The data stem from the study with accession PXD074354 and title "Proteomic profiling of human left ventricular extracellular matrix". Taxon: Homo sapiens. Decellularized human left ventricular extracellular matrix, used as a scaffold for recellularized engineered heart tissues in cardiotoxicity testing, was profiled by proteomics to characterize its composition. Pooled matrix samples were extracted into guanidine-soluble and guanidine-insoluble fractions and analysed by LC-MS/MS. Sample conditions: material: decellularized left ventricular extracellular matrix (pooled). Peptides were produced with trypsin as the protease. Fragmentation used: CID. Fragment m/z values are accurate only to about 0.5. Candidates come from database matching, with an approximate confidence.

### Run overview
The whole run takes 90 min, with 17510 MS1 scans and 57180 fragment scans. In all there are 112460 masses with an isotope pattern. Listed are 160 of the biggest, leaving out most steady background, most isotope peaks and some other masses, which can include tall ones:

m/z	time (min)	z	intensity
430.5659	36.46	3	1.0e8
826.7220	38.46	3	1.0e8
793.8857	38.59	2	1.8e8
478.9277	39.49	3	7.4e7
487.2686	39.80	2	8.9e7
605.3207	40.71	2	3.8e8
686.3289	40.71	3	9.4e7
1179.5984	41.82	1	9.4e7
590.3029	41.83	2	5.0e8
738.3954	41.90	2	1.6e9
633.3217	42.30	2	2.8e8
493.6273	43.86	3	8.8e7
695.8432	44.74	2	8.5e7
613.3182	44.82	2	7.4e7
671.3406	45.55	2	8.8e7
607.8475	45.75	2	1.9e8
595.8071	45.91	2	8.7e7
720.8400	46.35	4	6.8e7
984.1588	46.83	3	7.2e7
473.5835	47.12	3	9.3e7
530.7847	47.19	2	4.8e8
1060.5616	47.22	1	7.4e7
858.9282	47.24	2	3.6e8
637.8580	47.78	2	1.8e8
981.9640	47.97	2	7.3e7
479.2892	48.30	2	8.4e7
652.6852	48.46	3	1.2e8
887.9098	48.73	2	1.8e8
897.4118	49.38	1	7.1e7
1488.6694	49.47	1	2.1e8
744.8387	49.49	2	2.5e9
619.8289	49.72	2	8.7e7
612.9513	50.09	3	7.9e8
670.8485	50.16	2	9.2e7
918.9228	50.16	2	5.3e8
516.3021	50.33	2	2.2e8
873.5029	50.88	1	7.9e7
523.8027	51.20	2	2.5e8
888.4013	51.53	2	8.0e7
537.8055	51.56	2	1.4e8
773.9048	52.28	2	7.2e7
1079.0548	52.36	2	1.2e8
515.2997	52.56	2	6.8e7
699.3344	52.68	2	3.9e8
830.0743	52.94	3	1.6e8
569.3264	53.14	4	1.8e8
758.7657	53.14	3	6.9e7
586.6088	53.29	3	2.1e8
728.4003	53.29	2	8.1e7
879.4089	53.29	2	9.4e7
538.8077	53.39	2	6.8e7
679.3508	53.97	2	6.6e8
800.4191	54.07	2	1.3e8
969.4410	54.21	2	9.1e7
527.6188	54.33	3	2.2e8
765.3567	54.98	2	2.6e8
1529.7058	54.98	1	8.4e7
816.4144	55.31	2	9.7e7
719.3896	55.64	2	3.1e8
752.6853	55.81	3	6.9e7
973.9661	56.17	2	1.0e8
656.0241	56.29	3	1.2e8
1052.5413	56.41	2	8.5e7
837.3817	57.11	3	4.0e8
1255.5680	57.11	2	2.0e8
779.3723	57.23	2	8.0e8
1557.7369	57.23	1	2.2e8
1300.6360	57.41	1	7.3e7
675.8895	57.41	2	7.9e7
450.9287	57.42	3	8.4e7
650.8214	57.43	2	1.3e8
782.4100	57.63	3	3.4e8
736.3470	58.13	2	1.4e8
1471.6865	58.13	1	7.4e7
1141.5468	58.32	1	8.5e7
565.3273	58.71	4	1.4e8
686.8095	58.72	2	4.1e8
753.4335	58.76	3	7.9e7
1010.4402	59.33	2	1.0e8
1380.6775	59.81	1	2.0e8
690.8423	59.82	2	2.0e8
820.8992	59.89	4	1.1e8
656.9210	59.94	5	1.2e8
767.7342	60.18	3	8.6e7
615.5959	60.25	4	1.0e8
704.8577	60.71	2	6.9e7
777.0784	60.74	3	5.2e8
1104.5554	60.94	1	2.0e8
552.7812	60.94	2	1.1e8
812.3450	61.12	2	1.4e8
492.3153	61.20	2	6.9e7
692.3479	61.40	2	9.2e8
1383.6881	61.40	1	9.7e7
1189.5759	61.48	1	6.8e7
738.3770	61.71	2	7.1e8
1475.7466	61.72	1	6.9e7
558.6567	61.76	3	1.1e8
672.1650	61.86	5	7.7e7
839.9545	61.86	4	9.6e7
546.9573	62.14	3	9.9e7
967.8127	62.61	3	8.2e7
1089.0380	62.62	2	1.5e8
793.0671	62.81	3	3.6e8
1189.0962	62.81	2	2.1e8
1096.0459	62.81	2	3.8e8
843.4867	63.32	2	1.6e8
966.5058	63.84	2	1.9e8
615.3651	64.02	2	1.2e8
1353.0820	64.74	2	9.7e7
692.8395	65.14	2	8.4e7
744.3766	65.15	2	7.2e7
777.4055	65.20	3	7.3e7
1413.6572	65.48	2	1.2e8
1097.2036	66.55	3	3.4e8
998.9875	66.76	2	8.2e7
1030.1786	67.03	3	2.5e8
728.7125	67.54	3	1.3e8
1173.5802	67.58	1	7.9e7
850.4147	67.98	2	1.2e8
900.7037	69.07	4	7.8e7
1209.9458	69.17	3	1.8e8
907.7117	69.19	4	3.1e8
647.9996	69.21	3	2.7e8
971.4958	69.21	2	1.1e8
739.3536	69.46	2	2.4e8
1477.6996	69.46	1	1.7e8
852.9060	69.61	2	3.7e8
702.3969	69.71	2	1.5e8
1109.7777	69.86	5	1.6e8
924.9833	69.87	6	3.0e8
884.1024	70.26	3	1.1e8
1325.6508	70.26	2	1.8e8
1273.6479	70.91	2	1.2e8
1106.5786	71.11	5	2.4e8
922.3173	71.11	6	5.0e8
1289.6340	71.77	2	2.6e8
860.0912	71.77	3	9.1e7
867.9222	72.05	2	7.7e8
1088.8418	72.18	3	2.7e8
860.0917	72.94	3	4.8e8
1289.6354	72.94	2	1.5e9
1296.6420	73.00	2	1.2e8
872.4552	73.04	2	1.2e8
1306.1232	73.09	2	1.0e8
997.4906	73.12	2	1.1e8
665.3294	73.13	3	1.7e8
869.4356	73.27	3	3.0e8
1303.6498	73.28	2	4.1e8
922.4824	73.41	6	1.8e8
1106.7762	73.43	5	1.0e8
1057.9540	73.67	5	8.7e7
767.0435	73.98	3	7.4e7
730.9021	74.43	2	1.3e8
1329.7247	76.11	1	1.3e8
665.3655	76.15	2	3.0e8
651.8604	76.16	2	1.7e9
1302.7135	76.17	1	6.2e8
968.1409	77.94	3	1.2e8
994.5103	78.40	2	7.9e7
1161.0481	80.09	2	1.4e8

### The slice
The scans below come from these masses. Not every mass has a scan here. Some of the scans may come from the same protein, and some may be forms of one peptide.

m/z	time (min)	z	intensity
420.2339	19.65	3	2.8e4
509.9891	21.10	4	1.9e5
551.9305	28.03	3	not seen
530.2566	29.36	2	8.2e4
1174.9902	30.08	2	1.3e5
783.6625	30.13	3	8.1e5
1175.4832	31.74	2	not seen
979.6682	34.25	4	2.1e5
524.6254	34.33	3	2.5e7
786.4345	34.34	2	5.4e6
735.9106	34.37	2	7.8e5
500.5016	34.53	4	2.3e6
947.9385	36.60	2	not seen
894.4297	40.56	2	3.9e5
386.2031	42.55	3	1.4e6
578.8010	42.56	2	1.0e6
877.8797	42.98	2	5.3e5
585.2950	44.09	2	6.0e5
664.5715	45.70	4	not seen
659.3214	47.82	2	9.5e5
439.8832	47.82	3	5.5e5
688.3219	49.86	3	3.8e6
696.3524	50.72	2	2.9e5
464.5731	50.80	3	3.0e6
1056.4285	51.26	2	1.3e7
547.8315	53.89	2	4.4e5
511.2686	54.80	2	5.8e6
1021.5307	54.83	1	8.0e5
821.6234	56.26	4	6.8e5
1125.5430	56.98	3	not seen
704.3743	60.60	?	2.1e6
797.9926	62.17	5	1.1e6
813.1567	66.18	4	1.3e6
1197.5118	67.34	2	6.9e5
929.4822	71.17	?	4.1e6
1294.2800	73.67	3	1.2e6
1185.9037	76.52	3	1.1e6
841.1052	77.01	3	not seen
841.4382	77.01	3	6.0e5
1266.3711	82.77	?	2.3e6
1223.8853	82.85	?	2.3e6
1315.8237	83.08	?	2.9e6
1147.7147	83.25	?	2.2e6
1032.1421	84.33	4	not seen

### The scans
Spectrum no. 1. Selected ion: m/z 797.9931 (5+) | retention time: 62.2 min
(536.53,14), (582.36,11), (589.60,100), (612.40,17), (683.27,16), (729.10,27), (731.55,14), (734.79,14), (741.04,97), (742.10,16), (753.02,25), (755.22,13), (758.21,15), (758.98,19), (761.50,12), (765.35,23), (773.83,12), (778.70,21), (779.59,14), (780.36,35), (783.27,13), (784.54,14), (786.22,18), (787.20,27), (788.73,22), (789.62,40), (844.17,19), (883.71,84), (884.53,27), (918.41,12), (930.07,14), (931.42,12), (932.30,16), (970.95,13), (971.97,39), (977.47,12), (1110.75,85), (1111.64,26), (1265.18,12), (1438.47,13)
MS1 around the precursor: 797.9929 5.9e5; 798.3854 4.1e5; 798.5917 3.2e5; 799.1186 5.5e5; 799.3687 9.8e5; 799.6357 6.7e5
Peptide: VYNLDFNPPHVHGIDDVTGEPLVQQEDDKPEAVAAR via the M+1 peak
Confidence: 40%
Also possible: none
Fragment assignments: {"741.04": "b20+++", "1110.75": "b20++", "883.71": "y16++", "729.10": "y13++", "778.70": "y14++", "536.53": "y10++", "1265.18": "b23++"}

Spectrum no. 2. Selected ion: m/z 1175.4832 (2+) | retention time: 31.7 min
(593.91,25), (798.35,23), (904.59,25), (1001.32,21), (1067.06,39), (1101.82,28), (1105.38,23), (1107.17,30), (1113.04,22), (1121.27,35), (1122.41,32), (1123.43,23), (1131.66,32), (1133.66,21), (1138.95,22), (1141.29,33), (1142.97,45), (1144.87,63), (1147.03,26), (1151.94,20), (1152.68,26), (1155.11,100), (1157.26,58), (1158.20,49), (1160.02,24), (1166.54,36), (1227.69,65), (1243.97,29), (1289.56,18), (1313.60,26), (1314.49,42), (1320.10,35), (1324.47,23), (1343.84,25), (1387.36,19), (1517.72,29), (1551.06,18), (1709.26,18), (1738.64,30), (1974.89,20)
Peptide: HGSGSGQ(deam)SSSYSPYGSGSGWSSSR
Confidence: 50%
Also possible: none
Fragment assignments: {"1227.69": "y12", "1314.49": "y13", "1166.54": "p-H2O++", "1107.17": "y23++", "1738.64": "y17", "1105.38": "b12-H2O", "1001.32": "b21++"}

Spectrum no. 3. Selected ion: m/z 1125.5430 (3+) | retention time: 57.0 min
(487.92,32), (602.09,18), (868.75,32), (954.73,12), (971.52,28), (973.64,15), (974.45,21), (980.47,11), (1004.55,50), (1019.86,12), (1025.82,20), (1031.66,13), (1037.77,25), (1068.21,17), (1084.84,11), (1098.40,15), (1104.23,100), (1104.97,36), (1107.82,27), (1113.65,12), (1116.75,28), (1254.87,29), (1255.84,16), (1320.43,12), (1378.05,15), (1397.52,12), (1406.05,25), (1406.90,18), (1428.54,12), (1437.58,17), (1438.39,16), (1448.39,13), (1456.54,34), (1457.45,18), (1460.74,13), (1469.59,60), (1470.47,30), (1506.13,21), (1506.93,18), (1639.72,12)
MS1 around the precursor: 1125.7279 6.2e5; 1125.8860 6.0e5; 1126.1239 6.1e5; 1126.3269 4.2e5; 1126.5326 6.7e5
Peptide: TYVVTGN(deam)MGSNDKVGDFVATDLDTGRPSTTVR
Confidence: 35%
Also possible: TYVVTGNMGSN(deam)DKVGDFVATDLDTGRPSTTVR, 25%
These differ only in where the modification sits.
Fragment assignments (top candidate): {"1456.54": "y28++", "868.75": "y16++", "487.92": "y9++", "1254.87": "y24++", "1116.75": "y21-H2O++", "971.52": "y28+++", "1037.77": "y30+++", "1406.05": "y27++", "974.45": "y9", "1506.13": "y29++", "602.09": "y11++", "1068.21": "y20++", "1378.05": "y26++", "954.73": "y18++", "1320.43": "y25++", "1639.72": "b16"}

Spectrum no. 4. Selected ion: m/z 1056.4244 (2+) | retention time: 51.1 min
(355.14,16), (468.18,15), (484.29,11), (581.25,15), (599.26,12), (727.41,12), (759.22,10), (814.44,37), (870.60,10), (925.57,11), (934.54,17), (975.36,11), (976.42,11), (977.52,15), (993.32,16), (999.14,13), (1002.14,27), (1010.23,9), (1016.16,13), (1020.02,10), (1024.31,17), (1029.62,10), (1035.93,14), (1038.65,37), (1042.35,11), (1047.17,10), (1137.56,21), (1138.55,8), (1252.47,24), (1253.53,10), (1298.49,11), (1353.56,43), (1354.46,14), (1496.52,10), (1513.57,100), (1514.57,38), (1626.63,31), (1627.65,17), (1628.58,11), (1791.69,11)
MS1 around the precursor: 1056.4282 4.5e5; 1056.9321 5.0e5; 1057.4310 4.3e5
Peptide: EDQLLC(cam)TDC(cam)YSNEYSSK
Confidence: 99%
Also possible: none
Fragment assignments: {"1513.57": "y12", "1353.56": "y11", "1514.57": "y12 13C", "814.44": "y7", "1626.63": "y13", "1252.47": "y10", "1137.56": "y9", "1627.65": "y13 13C", "934.54": "y15++", "355.14": "b3-H2O", "977.52": "y8", "581.25": "b5-H2O", "468.18": "b4-H2O", "1354.46": "y11 13C", "599.26": "b5", "727.41": "y6", "1298.49": "b10", "484.29": "y4", "1791.69": "b14", "975.36": "b8", "925.57": "y15-H2O++", "1496.52": "y12-NH3", "1253.53": "y10 13C", "870.60": "y14++", "759.22": "b6", "1138.55": "y9 13C"}

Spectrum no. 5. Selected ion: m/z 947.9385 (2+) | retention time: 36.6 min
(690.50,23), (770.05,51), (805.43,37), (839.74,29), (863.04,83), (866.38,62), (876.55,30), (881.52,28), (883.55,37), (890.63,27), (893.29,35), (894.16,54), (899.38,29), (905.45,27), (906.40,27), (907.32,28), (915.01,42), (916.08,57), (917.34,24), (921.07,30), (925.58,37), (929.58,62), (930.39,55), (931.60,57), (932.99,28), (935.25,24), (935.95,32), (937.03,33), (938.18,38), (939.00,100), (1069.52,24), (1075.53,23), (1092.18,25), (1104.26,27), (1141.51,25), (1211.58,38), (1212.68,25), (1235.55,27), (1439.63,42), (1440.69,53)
Peptide: AVN(deam)AVGM(ox)SENSQESDVIK
Confidence: 85%
Also possible: none
Fragment assignments: {"939.00": "p-H2O++", "863.04": "y16++", "770.05": "y14++", "1439.63": "y13", "805.43": "y15++", "876.55": "b9", "905.45": "y8", "1235.55": "y11", "690.50": "y6"}

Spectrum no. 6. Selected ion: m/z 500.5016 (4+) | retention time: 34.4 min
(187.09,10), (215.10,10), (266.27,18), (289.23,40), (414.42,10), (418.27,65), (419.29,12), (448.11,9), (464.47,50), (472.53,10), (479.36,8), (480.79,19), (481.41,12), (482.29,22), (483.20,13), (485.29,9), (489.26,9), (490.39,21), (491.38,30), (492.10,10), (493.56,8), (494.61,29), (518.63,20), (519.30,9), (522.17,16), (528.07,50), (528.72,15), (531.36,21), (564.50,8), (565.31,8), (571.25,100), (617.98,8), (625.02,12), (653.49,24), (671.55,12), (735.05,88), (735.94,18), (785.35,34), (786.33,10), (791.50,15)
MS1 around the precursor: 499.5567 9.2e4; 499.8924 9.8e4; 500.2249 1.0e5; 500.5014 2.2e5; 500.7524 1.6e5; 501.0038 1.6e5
Peptide: unknown

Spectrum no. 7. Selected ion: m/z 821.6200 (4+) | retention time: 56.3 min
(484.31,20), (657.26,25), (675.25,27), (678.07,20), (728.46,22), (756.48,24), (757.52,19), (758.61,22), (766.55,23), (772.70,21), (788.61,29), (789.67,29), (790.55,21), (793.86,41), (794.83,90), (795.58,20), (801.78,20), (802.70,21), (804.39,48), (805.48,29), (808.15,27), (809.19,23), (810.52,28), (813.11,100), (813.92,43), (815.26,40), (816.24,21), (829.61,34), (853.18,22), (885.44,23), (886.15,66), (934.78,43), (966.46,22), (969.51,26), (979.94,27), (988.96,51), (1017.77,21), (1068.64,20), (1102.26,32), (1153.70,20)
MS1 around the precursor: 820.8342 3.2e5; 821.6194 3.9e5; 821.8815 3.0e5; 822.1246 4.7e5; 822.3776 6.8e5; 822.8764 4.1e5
Peptide: NSLVDKPFAAKEDQLLC(cam)TDC(cam)YSN(deam)EYSSK
Confidence: 65%
Also possible: NSLVDKPFAAKEDQ(deam)LLC(cam)TDC(cam)YSNEYSSK, 10%; N(deam)SLVDKPFAAKEDQLLC(cam)TDC(cam)YSNEYSSK, 5%
These differ only in where the modification sits.
Fragment assignments (top candidate): {"934.78": "y15++", "815.26": "y7", "657.26": "b6", "885.44": "b16++", "728.46": "y6", "816.24": "y7 13C", "772.70": "b14++", "1017.77": "b26+++", "484.31": "y4", "1153.70": "b20++ or b11-H2O", "678.07": "y11++ or b18+++"}

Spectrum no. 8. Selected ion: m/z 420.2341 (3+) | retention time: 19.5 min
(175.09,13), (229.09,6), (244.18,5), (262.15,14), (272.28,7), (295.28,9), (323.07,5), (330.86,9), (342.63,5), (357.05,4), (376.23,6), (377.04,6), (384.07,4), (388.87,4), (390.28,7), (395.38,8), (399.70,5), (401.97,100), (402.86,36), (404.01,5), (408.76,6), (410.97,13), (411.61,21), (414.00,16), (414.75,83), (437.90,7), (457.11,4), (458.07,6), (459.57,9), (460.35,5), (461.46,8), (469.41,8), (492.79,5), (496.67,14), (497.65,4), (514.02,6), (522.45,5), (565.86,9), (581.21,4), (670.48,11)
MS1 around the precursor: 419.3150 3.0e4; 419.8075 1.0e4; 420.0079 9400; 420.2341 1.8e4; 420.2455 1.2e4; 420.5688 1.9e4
Peptide: KGHHEAEIKPL
Confidence: 75%
Also possible: KGHHEAELKPL, 25%
Leucine and isoleucine cannot be told apart here.
Fragment assignments (top candidate): {"670.48": "y6", "565.86": "y10++", "330.86": "b6++", "295.28": "b5++ or a3", "395.38": "b7++", "229.09": "y2", "323.07": "b3"}

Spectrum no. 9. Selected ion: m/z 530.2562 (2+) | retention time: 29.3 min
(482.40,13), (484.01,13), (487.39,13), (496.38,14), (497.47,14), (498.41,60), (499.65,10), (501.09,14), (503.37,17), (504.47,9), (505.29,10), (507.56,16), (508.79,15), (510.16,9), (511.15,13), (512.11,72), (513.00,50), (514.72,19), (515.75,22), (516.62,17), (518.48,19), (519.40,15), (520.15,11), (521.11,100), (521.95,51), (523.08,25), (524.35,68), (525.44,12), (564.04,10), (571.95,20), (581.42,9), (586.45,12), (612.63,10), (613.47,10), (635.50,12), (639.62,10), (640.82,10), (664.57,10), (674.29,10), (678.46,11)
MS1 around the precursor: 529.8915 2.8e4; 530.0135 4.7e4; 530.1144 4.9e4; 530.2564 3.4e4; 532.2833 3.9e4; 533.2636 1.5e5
Peptide: none found

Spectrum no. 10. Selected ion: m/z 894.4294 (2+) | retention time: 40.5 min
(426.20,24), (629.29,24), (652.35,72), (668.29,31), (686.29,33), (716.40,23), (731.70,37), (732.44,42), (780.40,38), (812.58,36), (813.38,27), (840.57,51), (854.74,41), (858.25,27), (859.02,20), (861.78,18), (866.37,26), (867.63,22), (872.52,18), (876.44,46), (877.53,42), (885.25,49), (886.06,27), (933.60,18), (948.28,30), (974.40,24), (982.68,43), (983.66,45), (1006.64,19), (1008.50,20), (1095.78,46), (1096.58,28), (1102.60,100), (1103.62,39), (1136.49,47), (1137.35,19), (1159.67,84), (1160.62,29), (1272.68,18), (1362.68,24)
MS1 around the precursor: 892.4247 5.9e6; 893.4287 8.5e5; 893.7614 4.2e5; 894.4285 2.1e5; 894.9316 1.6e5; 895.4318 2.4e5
Peptide: AGQ(deam)EELGPGPAGAPEPGPR
Confidence: 85%
Also possible: none
Fragment assignments: {"1102.60": "y12", "1159.67": "y13", "652.35": "y6", "885.25": "p-H2O++", "1136.49": "b13", "1103.62": "y12 13C", "780.40": "y8", "686.29": "b7", "668.29": "b7-H2O", "1160.62": "y13 13C", "629.29": "b6", "426.20": "y4", "1362.68": "b15", "1008.50": "b11", "1137.35": "b13 13C", "1272.68": "y14"}

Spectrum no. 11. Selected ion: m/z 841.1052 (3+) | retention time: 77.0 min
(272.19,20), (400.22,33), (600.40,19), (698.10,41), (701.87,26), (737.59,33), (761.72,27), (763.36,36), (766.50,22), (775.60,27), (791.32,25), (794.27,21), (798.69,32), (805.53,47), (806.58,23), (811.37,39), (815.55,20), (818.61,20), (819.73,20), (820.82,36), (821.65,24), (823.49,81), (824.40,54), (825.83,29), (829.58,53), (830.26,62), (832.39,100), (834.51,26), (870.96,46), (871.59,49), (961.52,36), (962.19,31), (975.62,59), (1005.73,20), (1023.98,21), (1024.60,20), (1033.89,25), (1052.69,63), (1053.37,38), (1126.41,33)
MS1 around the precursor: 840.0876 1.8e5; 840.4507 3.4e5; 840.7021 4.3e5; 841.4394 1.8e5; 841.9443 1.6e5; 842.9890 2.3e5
Peptide: TGLVM(ox)QETEQGLVALTAYSLQPR
Confidence: 90%
Also possible: none
Fragment assignments: {"823.49": "y15++", "1052.69": "b20-H2O++", "870.96": "b17-H2O++", "961.52": "b18++", "763.36": "y6", "737.59": "b14++", "400.22": "y3", "775.60": "b7", "834.51": "y7", "701.87": "b13++", "794.27": "b15++", "272.19": "y2 or b3", "600.40": "y5"}

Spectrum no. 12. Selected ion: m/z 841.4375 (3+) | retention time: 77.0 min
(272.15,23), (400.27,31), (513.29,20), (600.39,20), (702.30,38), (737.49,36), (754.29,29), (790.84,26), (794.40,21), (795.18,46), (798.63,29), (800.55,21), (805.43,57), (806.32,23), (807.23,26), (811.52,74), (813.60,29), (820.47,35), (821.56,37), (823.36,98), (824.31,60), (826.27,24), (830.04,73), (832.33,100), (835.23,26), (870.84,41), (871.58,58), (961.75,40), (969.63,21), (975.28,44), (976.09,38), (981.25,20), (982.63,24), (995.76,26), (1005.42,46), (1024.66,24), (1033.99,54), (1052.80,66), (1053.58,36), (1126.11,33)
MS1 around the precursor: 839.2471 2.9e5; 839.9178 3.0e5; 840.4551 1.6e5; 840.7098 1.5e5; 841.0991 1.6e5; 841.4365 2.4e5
Peptide: TGLVM(ox)QETEQGLVALTAYSLQPR via the M+1 peak
Confidence: 65%
Also possible: none
Fragment assignments: {"823.36": "y15++", "1052.80": "b20-H2O++", "1005.42": "b9", "961.75": "b18++", "702.30": "b13++", "737.49": "b14++", "400.27": "y3", "835.23": "p-H2O+++", "272.15": "y2 or b3", "794.40": "b15++", "513.29": "y4", "600.39": "y5"}

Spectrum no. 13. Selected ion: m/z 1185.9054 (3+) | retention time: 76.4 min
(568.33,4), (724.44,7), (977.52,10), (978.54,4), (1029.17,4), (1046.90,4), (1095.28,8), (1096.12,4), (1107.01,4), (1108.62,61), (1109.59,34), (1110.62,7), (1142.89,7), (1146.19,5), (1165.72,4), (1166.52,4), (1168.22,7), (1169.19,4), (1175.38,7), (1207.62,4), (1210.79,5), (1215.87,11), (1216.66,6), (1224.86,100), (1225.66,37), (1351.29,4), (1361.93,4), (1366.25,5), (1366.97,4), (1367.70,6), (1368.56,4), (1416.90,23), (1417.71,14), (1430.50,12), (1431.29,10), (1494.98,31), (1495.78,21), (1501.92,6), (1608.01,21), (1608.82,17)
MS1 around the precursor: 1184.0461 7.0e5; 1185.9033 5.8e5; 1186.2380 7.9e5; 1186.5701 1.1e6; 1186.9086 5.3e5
Peptide: VVAQGVGIPEDSIFTM(ox)ADRGEC(cam)VPGEQEPEPIL
Confidence: 80%
Also possible: VVAQGVGIP(ox)EDSIFTMADRGEC(cam)VPGEQEPEPIL, 5%
These differ only in where the modification sits.
Fragment assignments (top candidate): {"1224.86": "b23++", "1108.62": "y10", "1109.59": "y10 13C", "1494.98": "b28++", "1416.90": "y25++", "1608.01": "b30++", "1430.50": "b27++", "1215.87": "b23-H2O++", "1095.28": "b21++", "1175.38": "b22++", "724.44": "b8", "1367.70": "y12", "1501.92": "y27++", "1366.25": "b26++", "1146.19": "y20++", "1207.62": "y11", "568.33": "y5", "1368.56": "y12 13C"}

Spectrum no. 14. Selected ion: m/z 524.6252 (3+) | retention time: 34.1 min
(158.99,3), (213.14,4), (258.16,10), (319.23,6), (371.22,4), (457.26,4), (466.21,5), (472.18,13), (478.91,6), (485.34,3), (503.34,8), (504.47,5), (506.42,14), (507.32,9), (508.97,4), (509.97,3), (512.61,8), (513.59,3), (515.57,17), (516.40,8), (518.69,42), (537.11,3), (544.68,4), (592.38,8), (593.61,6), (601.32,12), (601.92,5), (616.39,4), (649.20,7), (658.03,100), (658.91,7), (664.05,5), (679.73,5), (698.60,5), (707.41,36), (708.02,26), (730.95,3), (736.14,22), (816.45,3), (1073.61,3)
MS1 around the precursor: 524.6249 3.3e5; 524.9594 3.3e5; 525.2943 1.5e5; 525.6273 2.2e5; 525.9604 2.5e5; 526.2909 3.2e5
Peptide: TGVLKPGSDTLQEVK
Confidence: 99%
Also possible: none
Fragment assignments: {"658.03": "y12++", "518.69": "p-H2O+++", "707.41": "y13++", "736.14": "y14++", "472.18": "y13+++", "601.32": "y11++", "258.16": "b3", "503.34": "y4", "592.38": "y11-H2O++", "478.91": "b10++", "664.05": "b13++", "616.39": "y5", "371.22": "b4", "1073.61": "y10", "158.99": "b2"}

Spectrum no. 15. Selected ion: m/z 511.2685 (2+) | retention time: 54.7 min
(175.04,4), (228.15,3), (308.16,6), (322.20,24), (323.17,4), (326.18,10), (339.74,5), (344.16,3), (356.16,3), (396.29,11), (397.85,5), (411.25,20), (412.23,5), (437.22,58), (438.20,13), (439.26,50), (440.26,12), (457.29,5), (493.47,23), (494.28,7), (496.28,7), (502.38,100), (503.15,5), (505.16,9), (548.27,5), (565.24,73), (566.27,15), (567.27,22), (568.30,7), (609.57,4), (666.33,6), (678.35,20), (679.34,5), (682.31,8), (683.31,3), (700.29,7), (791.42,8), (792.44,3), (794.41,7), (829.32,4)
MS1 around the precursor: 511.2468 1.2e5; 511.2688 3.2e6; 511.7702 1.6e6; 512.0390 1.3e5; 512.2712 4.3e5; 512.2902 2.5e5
Peptide: ETLLQDFR
Confidence: 99%
Also possible: none
Fragment assignments: {"502.38": "p-H2O++", "565.24": "y4", "437.22": "y3", "439.26": "b4-H2O", "322.20": "y2", "567.27": "b5-H2O", "678.35": "y5", "566.27": "y4 13C", "438.20": "y3 13C", "440.26": "b4-H2O 13C", "396.29": "y6++", "326.18": "b3-H2O", "791.42": "y6", "682.31": "b6-H2O", "700.29": "b6", "457.29": "b4", "548.27": "y4-NH3", "679.34": "y5 13C", "339.74": "y5++", "175.04": "y1", "829.32": "b7-H2O", "792.44": "y6 13C", "344.16": "b3"}

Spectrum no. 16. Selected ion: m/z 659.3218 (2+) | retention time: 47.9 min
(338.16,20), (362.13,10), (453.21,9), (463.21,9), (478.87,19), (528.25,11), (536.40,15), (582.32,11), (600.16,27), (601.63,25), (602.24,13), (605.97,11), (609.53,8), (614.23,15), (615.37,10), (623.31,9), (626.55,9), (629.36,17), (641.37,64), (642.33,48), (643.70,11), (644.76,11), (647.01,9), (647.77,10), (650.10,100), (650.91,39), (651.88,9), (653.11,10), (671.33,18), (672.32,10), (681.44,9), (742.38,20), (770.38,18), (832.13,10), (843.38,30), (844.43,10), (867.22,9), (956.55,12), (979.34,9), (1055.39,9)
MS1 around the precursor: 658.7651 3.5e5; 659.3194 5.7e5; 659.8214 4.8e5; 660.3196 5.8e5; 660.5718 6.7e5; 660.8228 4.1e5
Peptide: N(deam)FVLTAAHC(cam)AGR
Confidence: 95%
Also possible: none
Fragment assignments: {"650.10": "p-H2O++", "843.38": "y8", "600.16": "y5", "742.38": "y7", "478.87": "y9++", "671.33": "y6", "629.36": "b6-H2O", "956.55": "y9", "528.25": "y10++", "582.32": "y5-H2O", "844.43": "y8 13C", "672.32": "y6 13C", "362.13": "b3", "463.21": "y4"}

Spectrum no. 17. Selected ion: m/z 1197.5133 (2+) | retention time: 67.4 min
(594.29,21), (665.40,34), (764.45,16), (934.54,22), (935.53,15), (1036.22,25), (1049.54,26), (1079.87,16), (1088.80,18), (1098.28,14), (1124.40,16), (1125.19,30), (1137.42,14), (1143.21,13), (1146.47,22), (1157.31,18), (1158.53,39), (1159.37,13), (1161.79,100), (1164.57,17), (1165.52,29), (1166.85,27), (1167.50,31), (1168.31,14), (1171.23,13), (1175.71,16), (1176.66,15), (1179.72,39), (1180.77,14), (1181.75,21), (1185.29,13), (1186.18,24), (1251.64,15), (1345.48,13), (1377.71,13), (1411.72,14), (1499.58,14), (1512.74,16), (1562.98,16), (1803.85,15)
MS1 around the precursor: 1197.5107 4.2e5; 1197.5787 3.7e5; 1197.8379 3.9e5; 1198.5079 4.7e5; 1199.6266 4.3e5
Peptide: AGM(ox)EWYQTC(cam)SN(deam)N(deam)GLVAGFQSR
Confidence: 98%
Also possible: none
Fragment assignments: {"1161.79": "y20++", "665.40": "y6", "1049.54": "y10", "934.54": "y9", "594.29": "y5", "1164.57": "y11", "1512.74": "y14", "764.45": "y7", "935.53": "y9 13C", "1803.85": "y16", "1251.64": "y12", "1499.58": "b13-H2O", "1411.72": "y13", "1345.48": "b11"}

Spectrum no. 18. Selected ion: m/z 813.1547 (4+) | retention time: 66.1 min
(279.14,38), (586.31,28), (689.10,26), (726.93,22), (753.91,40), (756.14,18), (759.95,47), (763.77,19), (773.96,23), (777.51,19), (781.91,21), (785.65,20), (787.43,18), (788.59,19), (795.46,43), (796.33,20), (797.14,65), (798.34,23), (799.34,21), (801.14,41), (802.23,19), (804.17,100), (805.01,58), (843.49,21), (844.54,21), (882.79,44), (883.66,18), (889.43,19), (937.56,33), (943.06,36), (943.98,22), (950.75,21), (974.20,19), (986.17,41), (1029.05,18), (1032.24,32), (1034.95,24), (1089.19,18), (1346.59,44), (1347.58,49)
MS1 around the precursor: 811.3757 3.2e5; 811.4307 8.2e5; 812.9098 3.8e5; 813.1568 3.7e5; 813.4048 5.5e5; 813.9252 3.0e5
Peptide: N(deam)WHEVNSSPSKPTILTVDGLTEGSLYEFK
Confidence: 30%
Also possible: NWHEVN(deam)SSPSKPTILTVDGLTEGSLYEFK, 15%
These differ only in where the modification sits.
Fragment assignments (top candidate): {"1347.58": "b12-NH3", "1346.59": "b12-H2O", "986.17": "b27+++", "1032.24": "b19++", "586.31": "y4", "689.10": "b19+++", "843.49": "y7", "1089.19": "b20++"}

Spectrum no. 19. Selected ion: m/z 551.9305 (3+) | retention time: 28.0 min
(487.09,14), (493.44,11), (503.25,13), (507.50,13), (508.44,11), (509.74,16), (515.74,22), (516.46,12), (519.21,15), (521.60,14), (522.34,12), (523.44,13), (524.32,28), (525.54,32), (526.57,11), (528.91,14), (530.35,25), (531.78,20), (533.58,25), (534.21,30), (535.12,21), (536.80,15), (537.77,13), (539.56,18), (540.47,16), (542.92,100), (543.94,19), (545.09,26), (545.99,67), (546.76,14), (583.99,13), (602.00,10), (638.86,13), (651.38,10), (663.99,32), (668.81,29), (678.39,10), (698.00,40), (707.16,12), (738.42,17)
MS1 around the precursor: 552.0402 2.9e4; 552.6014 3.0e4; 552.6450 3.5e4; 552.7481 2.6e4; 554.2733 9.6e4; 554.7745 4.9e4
Peptide: VC(cam)HAHPTLSEAFRE
Confidence: 80%
Also possible: none
Fragment assignments: {"545.99": "p-H2O+++", "698.00": "y12++", "525.54": "y9++", "738.42": "y6", "522.34": "y4", "651.38": "y5"}

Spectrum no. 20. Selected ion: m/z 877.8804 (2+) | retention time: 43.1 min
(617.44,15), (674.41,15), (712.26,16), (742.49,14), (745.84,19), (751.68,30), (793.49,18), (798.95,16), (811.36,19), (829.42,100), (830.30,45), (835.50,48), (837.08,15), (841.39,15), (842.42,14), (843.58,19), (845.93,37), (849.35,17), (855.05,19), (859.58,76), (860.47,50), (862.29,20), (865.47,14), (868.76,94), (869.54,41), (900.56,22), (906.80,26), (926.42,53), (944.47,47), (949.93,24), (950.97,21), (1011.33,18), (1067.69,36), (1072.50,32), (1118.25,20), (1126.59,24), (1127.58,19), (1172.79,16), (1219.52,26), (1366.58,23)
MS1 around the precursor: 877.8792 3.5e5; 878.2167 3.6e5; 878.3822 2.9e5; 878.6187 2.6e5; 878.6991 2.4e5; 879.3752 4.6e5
Peptide: TGTEFM(ox)QDPDEEALR
Confidence: 99%
Also possible: none
Fragment assignments: {"829.42": "y7", "868.76": "p-H2O++", "926.42": "b8", "944.47": "y8", "830.30": "y7 13C", "1072.50": "y9", "1219.52": "y10", "1366.58": "y11", "811.36": "b7", "798.95": "y13++", "617.44": "y5"}

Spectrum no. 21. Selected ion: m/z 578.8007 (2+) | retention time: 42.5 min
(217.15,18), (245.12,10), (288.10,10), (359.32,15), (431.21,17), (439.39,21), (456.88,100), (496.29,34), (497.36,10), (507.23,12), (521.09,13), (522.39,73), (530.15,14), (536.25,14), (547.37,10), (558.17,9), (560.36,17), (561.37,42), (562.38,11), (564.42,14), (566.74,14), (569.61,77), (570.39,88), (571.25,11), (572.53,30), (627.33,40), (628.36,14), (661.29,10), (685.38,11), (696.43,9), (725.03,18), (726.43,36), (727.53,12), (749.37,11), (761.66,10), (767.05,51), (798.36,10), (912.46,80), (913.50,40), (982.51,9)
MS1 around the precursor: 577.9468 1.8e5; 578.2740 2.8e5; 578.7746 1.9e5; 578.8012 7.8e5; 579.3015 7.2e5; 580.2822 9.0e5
Peptide: IMGEVMHALR
Confidence: 99%
Also possible: none
Fragment assignments: {"456.88": "y8++", "912.46": "y8", "569.61": "p-H2O++", "522.39": "y9++", "627.33": "y5", "913.50": "y8 13C", "726.43": "y6", "496.29": "y4", "217.15": "a2", "431.21": "b4", "359.32": "y3", "628.36": "y5 13C", "530.15": "b5", "727.53": "y6 13C", "245.12": "b2", "288.10": "y2", "798.36": "b7", "497.36": "y4 13C", "661.29": "b6", "982.51": "b9"}

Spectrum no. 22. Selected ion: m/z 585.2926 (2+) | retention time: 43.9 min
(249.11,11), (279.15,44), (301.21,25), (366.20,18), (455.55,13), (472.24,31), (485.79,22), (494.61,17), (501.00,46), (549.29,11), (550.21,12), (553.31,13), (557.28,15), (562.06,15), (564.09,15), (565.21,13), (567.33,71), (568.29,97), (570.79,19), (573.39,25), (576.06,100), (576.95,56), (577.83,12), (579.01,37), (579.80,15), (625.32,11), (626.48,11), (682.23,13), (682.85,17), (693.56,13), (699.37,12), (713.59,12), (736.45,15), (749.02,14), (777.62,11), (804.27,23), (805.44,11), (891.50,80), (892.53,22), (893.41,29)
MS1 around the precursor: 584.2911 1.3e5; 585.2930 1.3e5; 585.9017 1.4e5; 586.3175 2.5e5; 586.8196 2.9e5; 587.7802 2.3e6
Peptide: YILREESPY
Confidence: 95%
Also possible: none
Fragment assignments: {"576.06": "p-H2O++", "891.50": "b7", "279.15": "y2", "893.41": "y7", "892.53": "b7 13C", "366.20": "y3", "249.11": "a2"}

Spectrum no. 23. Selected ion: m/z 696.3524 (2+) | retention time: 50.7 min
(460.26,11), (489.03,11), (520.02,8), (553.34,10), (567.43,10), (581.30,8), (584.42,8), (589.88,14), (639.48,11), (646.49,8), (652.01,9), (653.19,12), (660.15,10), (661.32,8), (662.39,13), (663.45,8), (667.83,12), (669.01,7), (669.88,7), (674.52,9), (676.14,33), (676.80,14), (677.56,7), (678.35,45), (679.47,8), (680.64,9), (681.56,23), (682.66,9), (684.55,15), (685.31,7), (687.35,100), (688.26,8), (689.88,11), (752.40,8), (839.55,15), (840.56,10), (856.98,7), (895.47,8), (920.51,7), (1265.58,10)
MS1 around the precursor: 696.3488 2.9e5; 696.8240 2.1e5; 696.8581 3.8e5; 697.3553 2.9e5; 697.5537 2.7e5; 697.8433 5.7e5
Peptide: GGVSDHSAFLFVR
Confidence: 90%
Also possible: none
Fragment assignments: {"687.35": "p-H2O++", "681.56": "y5", "839.55": "y7", "589.88": "y10++", "667.83": "y12++", "639.48": "y11++", "489.03": "y8++", "553.34": "b6", "840.56": "y7 13C", "682.66": "y5 13C", "752.40": "y6"}

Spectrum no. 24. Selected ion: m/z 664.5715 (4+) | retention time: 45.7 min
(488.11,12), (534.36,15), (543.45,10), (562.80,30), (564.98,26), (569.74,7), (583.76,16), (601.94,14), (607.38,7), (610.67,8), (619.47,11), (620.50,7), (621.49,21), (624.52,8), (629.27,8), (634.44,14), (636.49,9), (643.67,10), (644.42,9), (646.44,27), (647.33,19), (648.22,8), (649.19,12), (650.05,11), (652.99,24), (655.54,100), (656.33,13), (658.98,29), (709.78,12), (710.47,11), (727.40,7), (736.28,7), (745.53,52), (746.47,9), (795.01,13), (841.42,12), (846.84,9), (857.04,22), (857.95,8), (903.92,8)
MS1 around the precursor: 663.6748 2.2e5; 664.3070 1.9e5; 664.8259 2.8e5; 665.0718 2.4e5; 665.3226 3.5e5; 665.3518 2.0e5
Peptide: M(ox)GSNDKVGDFVATDLDTGRPSTTVR
Confidence: 90%
Also possible: none
Fragment assignments: {"745.53": "y14++", "583.76": "b11++", "534.36": "b10++", "795.01": "y15++ or b23+++", "709.78": "y13++", "841.42": "b16++", "649.19": "b6", "619.47": "b12++"}

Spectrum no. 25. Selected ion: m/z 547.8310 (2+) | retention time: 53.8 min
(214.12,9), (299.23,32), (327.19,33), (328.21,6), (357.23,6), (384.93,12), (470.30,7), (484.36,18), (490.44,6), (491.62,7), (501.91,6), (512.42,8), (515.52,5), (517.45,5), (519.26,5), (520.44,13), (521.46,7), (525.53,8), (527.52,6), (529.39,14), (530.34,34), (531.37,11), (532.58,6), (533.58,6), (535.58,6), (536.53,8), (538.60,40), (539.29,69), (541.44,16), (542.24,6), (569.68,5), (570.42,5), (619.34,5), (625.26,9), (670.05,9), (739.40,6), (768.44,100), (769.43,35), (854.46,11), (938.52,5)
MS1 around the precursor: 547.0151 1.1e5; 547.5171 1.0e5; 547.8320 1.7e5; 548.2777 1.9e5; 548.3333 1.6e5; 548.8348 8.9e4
Peptide: GVGLPGGSLPIK
Confidence: 99%
Also possible: none
Fragment assignments: {"768.44": "y8", "538.60": "p-H2O++", "769.43": "y8 13C", "327.19": "b4", "299.23": "a4", "384.93": "y8++", "214.12": "b3", "625.26": "b8", "470.30": "y4", "357.23": "y3", "519.26": "y11++", "938.52": "y10"}

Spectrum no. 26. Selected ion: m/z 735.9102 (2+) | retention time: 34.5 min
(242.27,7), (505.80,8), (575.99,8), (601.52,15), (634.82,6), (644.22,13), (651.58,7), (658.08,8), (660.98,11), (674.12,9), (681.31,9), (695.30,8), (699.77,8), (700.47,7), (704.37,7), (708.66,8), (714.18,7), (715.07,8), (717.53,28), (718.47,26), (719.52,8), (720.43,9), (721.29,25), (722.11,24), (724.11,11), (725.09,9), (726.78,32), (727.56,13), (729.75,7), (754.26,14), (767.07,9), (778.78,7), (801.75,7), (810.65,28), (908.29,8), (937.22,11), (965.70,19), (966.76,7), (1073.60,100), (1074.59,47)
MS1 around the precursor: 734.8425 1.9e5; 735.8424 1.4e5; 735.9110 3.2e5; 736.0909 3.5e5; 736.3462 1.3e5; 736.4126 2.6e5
Against scan 14, the neutral mass is about 101.05 Da lighter. The peaks in common include that scan's y10, y11++ and y12++.
Peptide: GVLKPGSDTLQEVK
Confidence: 80%
Also possible: none
Fragment assignments: {"1073.60": "y10", "1074.59": "y10 13C", "726.78": "p-H2O++", "717.53": "y6", "601.52": "y11++", "754.26": "b8", "658.08": "y12++", "242.27": "a3", "700.47": "y6-NH3"}

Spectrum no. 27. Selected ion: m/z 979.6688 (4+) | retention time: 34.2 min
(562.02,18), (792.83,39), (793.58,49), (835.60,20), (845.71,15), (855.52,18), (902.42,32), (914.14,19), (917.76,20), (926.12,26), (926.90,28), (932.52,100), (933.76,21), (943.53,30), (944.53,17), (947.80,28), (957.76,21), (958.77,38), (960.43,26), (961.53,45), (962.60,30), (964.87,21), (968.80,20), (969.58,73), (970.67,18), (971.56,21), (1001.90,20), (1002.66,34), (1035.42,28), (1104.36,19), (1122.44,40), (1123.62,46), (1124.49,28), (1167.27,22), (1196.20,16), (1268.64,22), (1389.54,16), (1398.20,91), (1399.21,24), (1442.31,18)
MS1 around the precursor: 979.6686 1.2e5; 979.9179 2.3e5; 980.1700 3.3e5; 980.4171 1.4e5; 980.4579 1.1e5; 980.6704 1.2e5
Peptide: HGSGSGQSSSYSPYGSGSGWSSSR(cit)GPYESGSGHSSGLGHR
Confidence: 40%
Also possible: none
Fragment assignments: {"932.52": "y28+++", "1123.62": "y22++", "961.53": "y29+++", "1122.44": "b12", "958.77": "y19++", "1035.42": "b11", "926.90": "b28+++", "1167.27": "y23++", "957.76": "b20++", "1001.90": "y20++", "1104.36": "b12-H2O", "562.02": "b12++", "1389.54": "b28++", "845.71": "y26+++"}

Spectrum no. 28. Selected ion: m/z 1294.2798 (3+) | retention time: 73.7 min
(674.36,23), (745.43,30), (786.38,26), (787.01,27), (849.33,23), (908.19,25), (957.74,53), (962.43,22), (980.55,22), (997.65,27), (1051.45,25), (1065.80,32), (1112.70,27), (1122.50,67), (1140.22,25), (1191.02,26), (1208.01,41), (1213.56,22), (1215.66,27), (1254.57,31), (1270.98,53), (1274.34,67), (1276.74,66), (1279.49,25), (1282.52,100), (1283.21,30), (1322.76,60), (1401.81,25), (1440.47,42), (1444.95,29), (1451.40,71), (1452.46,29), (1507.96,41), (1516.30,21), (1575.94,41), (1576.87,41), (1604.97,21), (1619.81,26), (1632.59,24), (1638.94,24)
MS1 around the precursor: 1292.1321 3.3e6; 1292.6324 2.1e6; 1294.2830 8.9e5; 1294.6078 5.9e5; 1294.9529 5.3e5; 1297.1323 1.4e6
Peptide: EIGEATEHLTQLEADLTDVQDENFNANHALSGLER via the M+1 peak
Confidence: 40%
Also possible: EIGEATEHLTQLEADLTDVQDENFNAN(deam)HALSGLER, 25%; EIGEATEHLTQLEADLTDVQDENFN(deam)ANHALSGLER, 5%; EIGEATEHLTQLEADLTDVQDEN(deam)FNANHALSGLER, 5%
Fragment assignments (top candidate): {"1122.50": "y20++", "1276.74": "b23++", "1322.76": "b12", "957.74": "y17++", "1575.94": "y28++", "1065.80": "y19++", "745.43": "y7", "1619.81": "b15-H2O", "786.38": "y14++", "1279.49": "y23++", "908.19": "y16++", "674.36": "y6", "849.33": "b8-H2O", "1213.56": "y33+++", "980.55": "b9", "962.43": "b9-H2O"}

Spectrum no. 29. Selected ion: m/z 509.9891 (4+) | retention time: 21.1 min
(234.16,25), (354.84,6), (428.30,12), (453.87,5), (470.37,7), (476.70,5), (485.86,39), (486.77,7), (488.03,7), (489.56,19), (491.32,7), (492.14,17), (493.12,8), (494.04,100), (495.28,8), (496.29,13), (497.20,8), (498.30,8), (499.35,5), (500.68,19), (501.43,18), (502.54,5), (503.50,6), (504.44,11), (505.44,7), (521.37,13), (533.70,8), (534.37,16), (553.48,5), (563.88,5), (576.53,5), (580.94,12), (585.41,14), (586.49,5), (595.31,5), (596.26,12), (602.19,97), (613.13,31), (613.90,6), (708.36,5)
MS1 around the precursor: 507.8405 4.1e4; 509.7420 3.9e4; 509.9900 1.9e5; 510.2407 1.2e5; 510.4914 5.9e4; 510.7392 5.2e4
Peptide: HRTEALM(ox)DAQKEDFN(deam)SK
Confidence: 80%
Also possible: HRTEALM(ox)DAQ(deam)KEDFNSK, 10%
These differ only in where the modification sits.
Fragment assignments (top candidate): {"602.19": "b15+++", "485.86": "b8++", "234.16": "y2", "534.37": "y9++", "585.41": "b10++", "521.37": "b9++", "496.29": "y4", "428.30": "b7++", "354.84": "b6++", "595.31": "b5", "708.36": "b6"}

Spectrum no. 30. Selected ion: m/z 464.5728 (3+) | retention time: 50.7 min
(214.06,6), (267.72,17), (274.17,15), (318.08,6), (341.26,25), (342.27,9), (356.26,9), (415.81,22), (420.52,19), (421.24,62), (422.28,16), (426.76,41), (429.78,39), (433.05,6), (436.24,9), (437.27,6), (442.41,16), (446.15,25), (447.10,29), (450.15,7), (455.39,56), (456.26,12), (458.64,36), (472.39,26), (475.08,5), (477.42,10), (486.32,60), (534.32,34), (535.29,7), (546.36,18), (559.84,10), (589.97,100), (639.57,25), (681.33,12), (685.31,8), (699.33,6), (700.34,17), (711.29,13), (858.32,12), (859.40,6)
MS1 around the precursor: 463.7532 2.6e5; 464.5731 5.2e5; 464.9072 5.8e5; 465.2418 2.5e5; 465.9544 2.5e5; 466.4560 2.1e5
The same neutral mass as scan 23, at another charge and at about the same time. Shared peaks include that scan's y5, y10++ and y11++.
Peptide: GGVSDHSAFLFVR
Confidence: 99%
Also possible: none
Fragment assignments: {"589.97": "y10++", "421.24": "y3", "486.32": "b10++", "426.76": "y11+++", "429.78": "b9++", "458.64": "p-H2O+++", "534.32": "y4", "341.26": "y5++", "639.57": "y11++", "546.36": "y9++", "267.72": "y4++", "422.28": "y3 13C", "274.17": "y2", "711.29": "b8", "858.32": "b9", "681.33": "y5", "559.84": "b11++", "477.42": "b10-H2O++", "356.26": "b8++", "859.40": "b9 13C", "214.06": "b3"}

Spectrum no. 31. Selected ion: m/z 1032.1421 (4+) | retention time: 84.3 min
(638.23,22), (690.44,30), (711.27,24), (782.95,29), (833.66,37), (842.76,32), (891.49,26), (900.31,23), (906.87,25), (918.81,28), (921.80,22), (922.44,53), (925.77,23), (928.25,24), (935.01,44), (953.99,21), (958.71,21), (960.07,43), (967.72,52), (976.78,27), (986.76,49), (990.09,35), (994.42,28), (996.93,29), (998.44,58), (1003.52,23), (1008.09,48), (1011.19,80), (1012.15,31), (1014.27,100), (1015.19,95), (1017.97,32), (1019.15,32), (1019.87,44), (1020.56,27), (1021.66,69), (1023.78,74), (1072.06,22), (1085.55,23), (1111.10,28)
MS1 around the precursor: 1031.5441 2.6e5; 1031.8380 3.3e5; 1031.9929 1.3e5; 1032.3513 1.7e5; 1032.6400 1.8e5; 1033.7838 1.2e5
Peptide: none found

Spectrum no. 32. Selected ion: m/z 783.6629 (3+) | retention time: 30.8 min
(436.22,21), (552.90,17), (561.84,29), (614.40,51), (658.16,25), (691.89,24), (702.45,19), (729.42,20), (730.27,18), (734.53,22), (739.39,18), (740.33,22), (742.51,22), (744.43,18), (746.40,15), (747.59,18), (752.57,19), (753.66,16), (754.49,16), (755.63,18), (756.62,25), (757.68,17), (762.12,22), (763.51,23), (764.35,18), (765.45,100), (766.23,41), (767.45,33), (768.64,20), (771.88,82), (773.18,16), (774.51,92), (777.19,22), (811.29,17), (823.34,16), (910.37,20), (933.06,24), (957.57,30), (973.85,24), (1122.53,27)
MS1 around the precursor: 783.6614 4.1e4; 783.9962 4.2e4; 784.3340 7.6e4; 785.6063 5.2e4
Peptide: HGSGSGQSSSYSPYGSGSGWSSSR
Confidence: 90%
Also possible: none
Fragment assignments: {"614.40": "y12++", "957.57": "b20++", "561.84": "b12++", "1122.53": "b12", "658.16": "y13++", "691.89": "b14++", "436.22": "y4", "910.37": "y9", "739.39": "y14++", "552.90": "b12-H2O++", "823.34": "y8"}

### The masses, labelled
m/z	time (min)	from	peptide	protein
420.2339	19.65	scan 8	KGHHEAEIKPL (I or L uncertain)	MB
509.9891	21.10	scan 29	HRTEALM(ox)DAQKEDFN(deam)SK (site uncertain)	LAMB2
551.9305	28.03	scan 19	VC(cam)HAHPTLSEAFRE (uncertain)	DLD, if the peptide is right
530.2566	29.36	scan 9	unknown	-
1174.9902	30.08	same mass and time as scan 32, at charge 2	HGSGSGQSSSYSPYGSGSGWSSSR	HRNR, a contaminant
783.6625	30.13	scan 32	HGSGSGQSSSYSPYGSGSGWSSSR	HRNR, a contaminant
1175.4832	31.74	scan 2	HGSGSGQ(deam)SSSYSPYGSGSGWSSSR (uncertain)	HRNR, a contaminant, if the peptide is right
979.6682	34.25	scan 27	HGSGSGQSSSYSPYGSGSGWSSSR(cit)GPYESGSGHSSGLGHR (only a guess)	HRNR, a contaminant, if the peptide is right
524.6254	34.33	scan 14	TGVLKPGSDTLQEVK	CMA1
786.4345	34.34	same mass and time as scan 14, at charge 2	TGVLKPGSDTLQEVK	CMA1
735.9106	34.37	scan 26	GVLKPGSDTLQEVK (uncertain)	CMA1, if the peptide is right
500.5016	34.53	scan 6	unknown	-
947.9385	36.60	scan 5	AVN(deam)AVGM(ox)SENSQESDVIK	MYOM2
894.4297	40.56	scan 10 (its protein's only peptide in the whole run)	AGQ(deam)EELGPGPAGAPEPGPR	PERM1 (rests on one peptide)
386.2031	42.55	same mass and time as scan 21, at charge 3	IMGEVMHALR	LDB3
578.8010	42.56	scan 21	IMGEVMHALR	LDB3
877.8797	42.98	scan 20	TGTEFM(ox)QDPDEEALR	LDB3
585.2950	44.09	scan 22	YILREESPY	FHL2
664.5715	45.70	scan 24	M(ox)GSNDKVGDFVATDLDTGRPSTTVR	DSG1, a contaminant
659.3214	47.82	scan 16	N(deam)FVLTAAHC(cam)AGR	CMA1
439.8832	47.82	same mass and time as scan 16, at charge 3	N(deam)FVLTAAHC(cam)AGR	CMA1
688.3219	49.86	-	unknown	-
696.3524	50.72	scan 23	GGVSDHSAFLFVR	MYOM2
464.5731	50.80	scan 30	GGVSDHSAFLFVR	MYOM2
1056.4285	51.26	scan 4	EDQLLC(cam)TDC(cam)YSNEYSSK	FHL2
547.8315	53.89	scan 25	GVGLPGGSLPIK	LDB3
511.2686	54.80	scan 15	ETLLQDFR	AMBP
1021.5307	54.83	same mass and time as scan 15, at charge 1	ETLLQDFR	AMBP
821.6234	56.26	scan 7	NSLVDKPFAAKEDQLLC(cam)TDC(cam)YSN(deam)EYSSK (uncertain)	FHL2, if the peptide is right
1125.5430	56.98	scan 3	TYVVTGN(deam)MGSNDKVGDFVATDLDTGRPSTTVR (only a guess)	DSG1, a contaminant, if the peptide is right
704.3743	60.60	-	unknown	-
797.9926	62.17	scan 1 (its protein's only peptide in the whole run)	VYNLDFNPPHVHGIDDVTGEPLVQQEDDKPEAVAAR via the M+1 peak (only a guess)	AK4, if the peptide is right (rests on one peptide)
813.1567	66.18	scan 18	N(deam)WHEVNSSPSKPTILTVDGLTEGSLYEFK (only a guess)	MYOM2, if the peptide is right
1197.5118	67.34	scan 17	AGM(ox)EWYQTC(cam)SN(deam)N(deam)GLVAGFQSR	DPT
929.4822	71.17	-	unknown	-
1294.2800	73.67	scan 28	EIGEATEHLTQLEADLTDVQDENFNANHALSGLER via the M+1 peak (only a guess)	LAMB2, if the peptide is right
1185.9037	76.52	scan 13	VVAQGVGIPEDSIFTM(ox)ADRGEC(cam)VPGEQEPEPIL (site uncertain)	AMBP
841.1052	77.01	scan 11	TGLVM(ox)QETEQGLVALTAYSLQPR	XIRP1
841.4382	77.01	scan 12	TGLVM(ox)QETEQGLVALTAYSLQPR via the M+1 peak (uncertain)	XIRP1, if the peptide is right
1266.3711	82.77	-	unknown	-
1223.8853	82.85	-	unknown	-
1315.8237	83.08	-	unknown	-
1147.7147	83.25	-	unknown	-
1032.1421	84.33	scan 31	unknown	-

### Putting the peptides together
- Scans 4 and 22: 2 peptides of Four and a half LIM domains protein 2 (FHL2, Q14192). These scans cover residues 19-27 and 84-100 of its 279 residues. Scan 7 may belong here too.
- Scans 5, 23 and 30: 2 peptides of Myomesin-2 (MYOM2, P54296). These scans cover residues 361-373 and 686-703 of its 1465 residues. Scan 18 may belong here too.
- Scans 13 and 15: 2 peptides of Protein AMBP (AMBP, P02760). These scans cover residues 159-199 of its 352 residues.
- Scans 14 and 16: 2 peptides of Chymase (CMA1, P23946). These scans cover residues 59-70 and 152-166 of its 247 residues. Scan 26 may belong here too.
- Scans 20, 21 and 25: 3 peptides of LIM domain-binding protein 3 (LDB3, O75112). These scans cover residues 224-235, 282-296 and 617-626 of its 727 residues.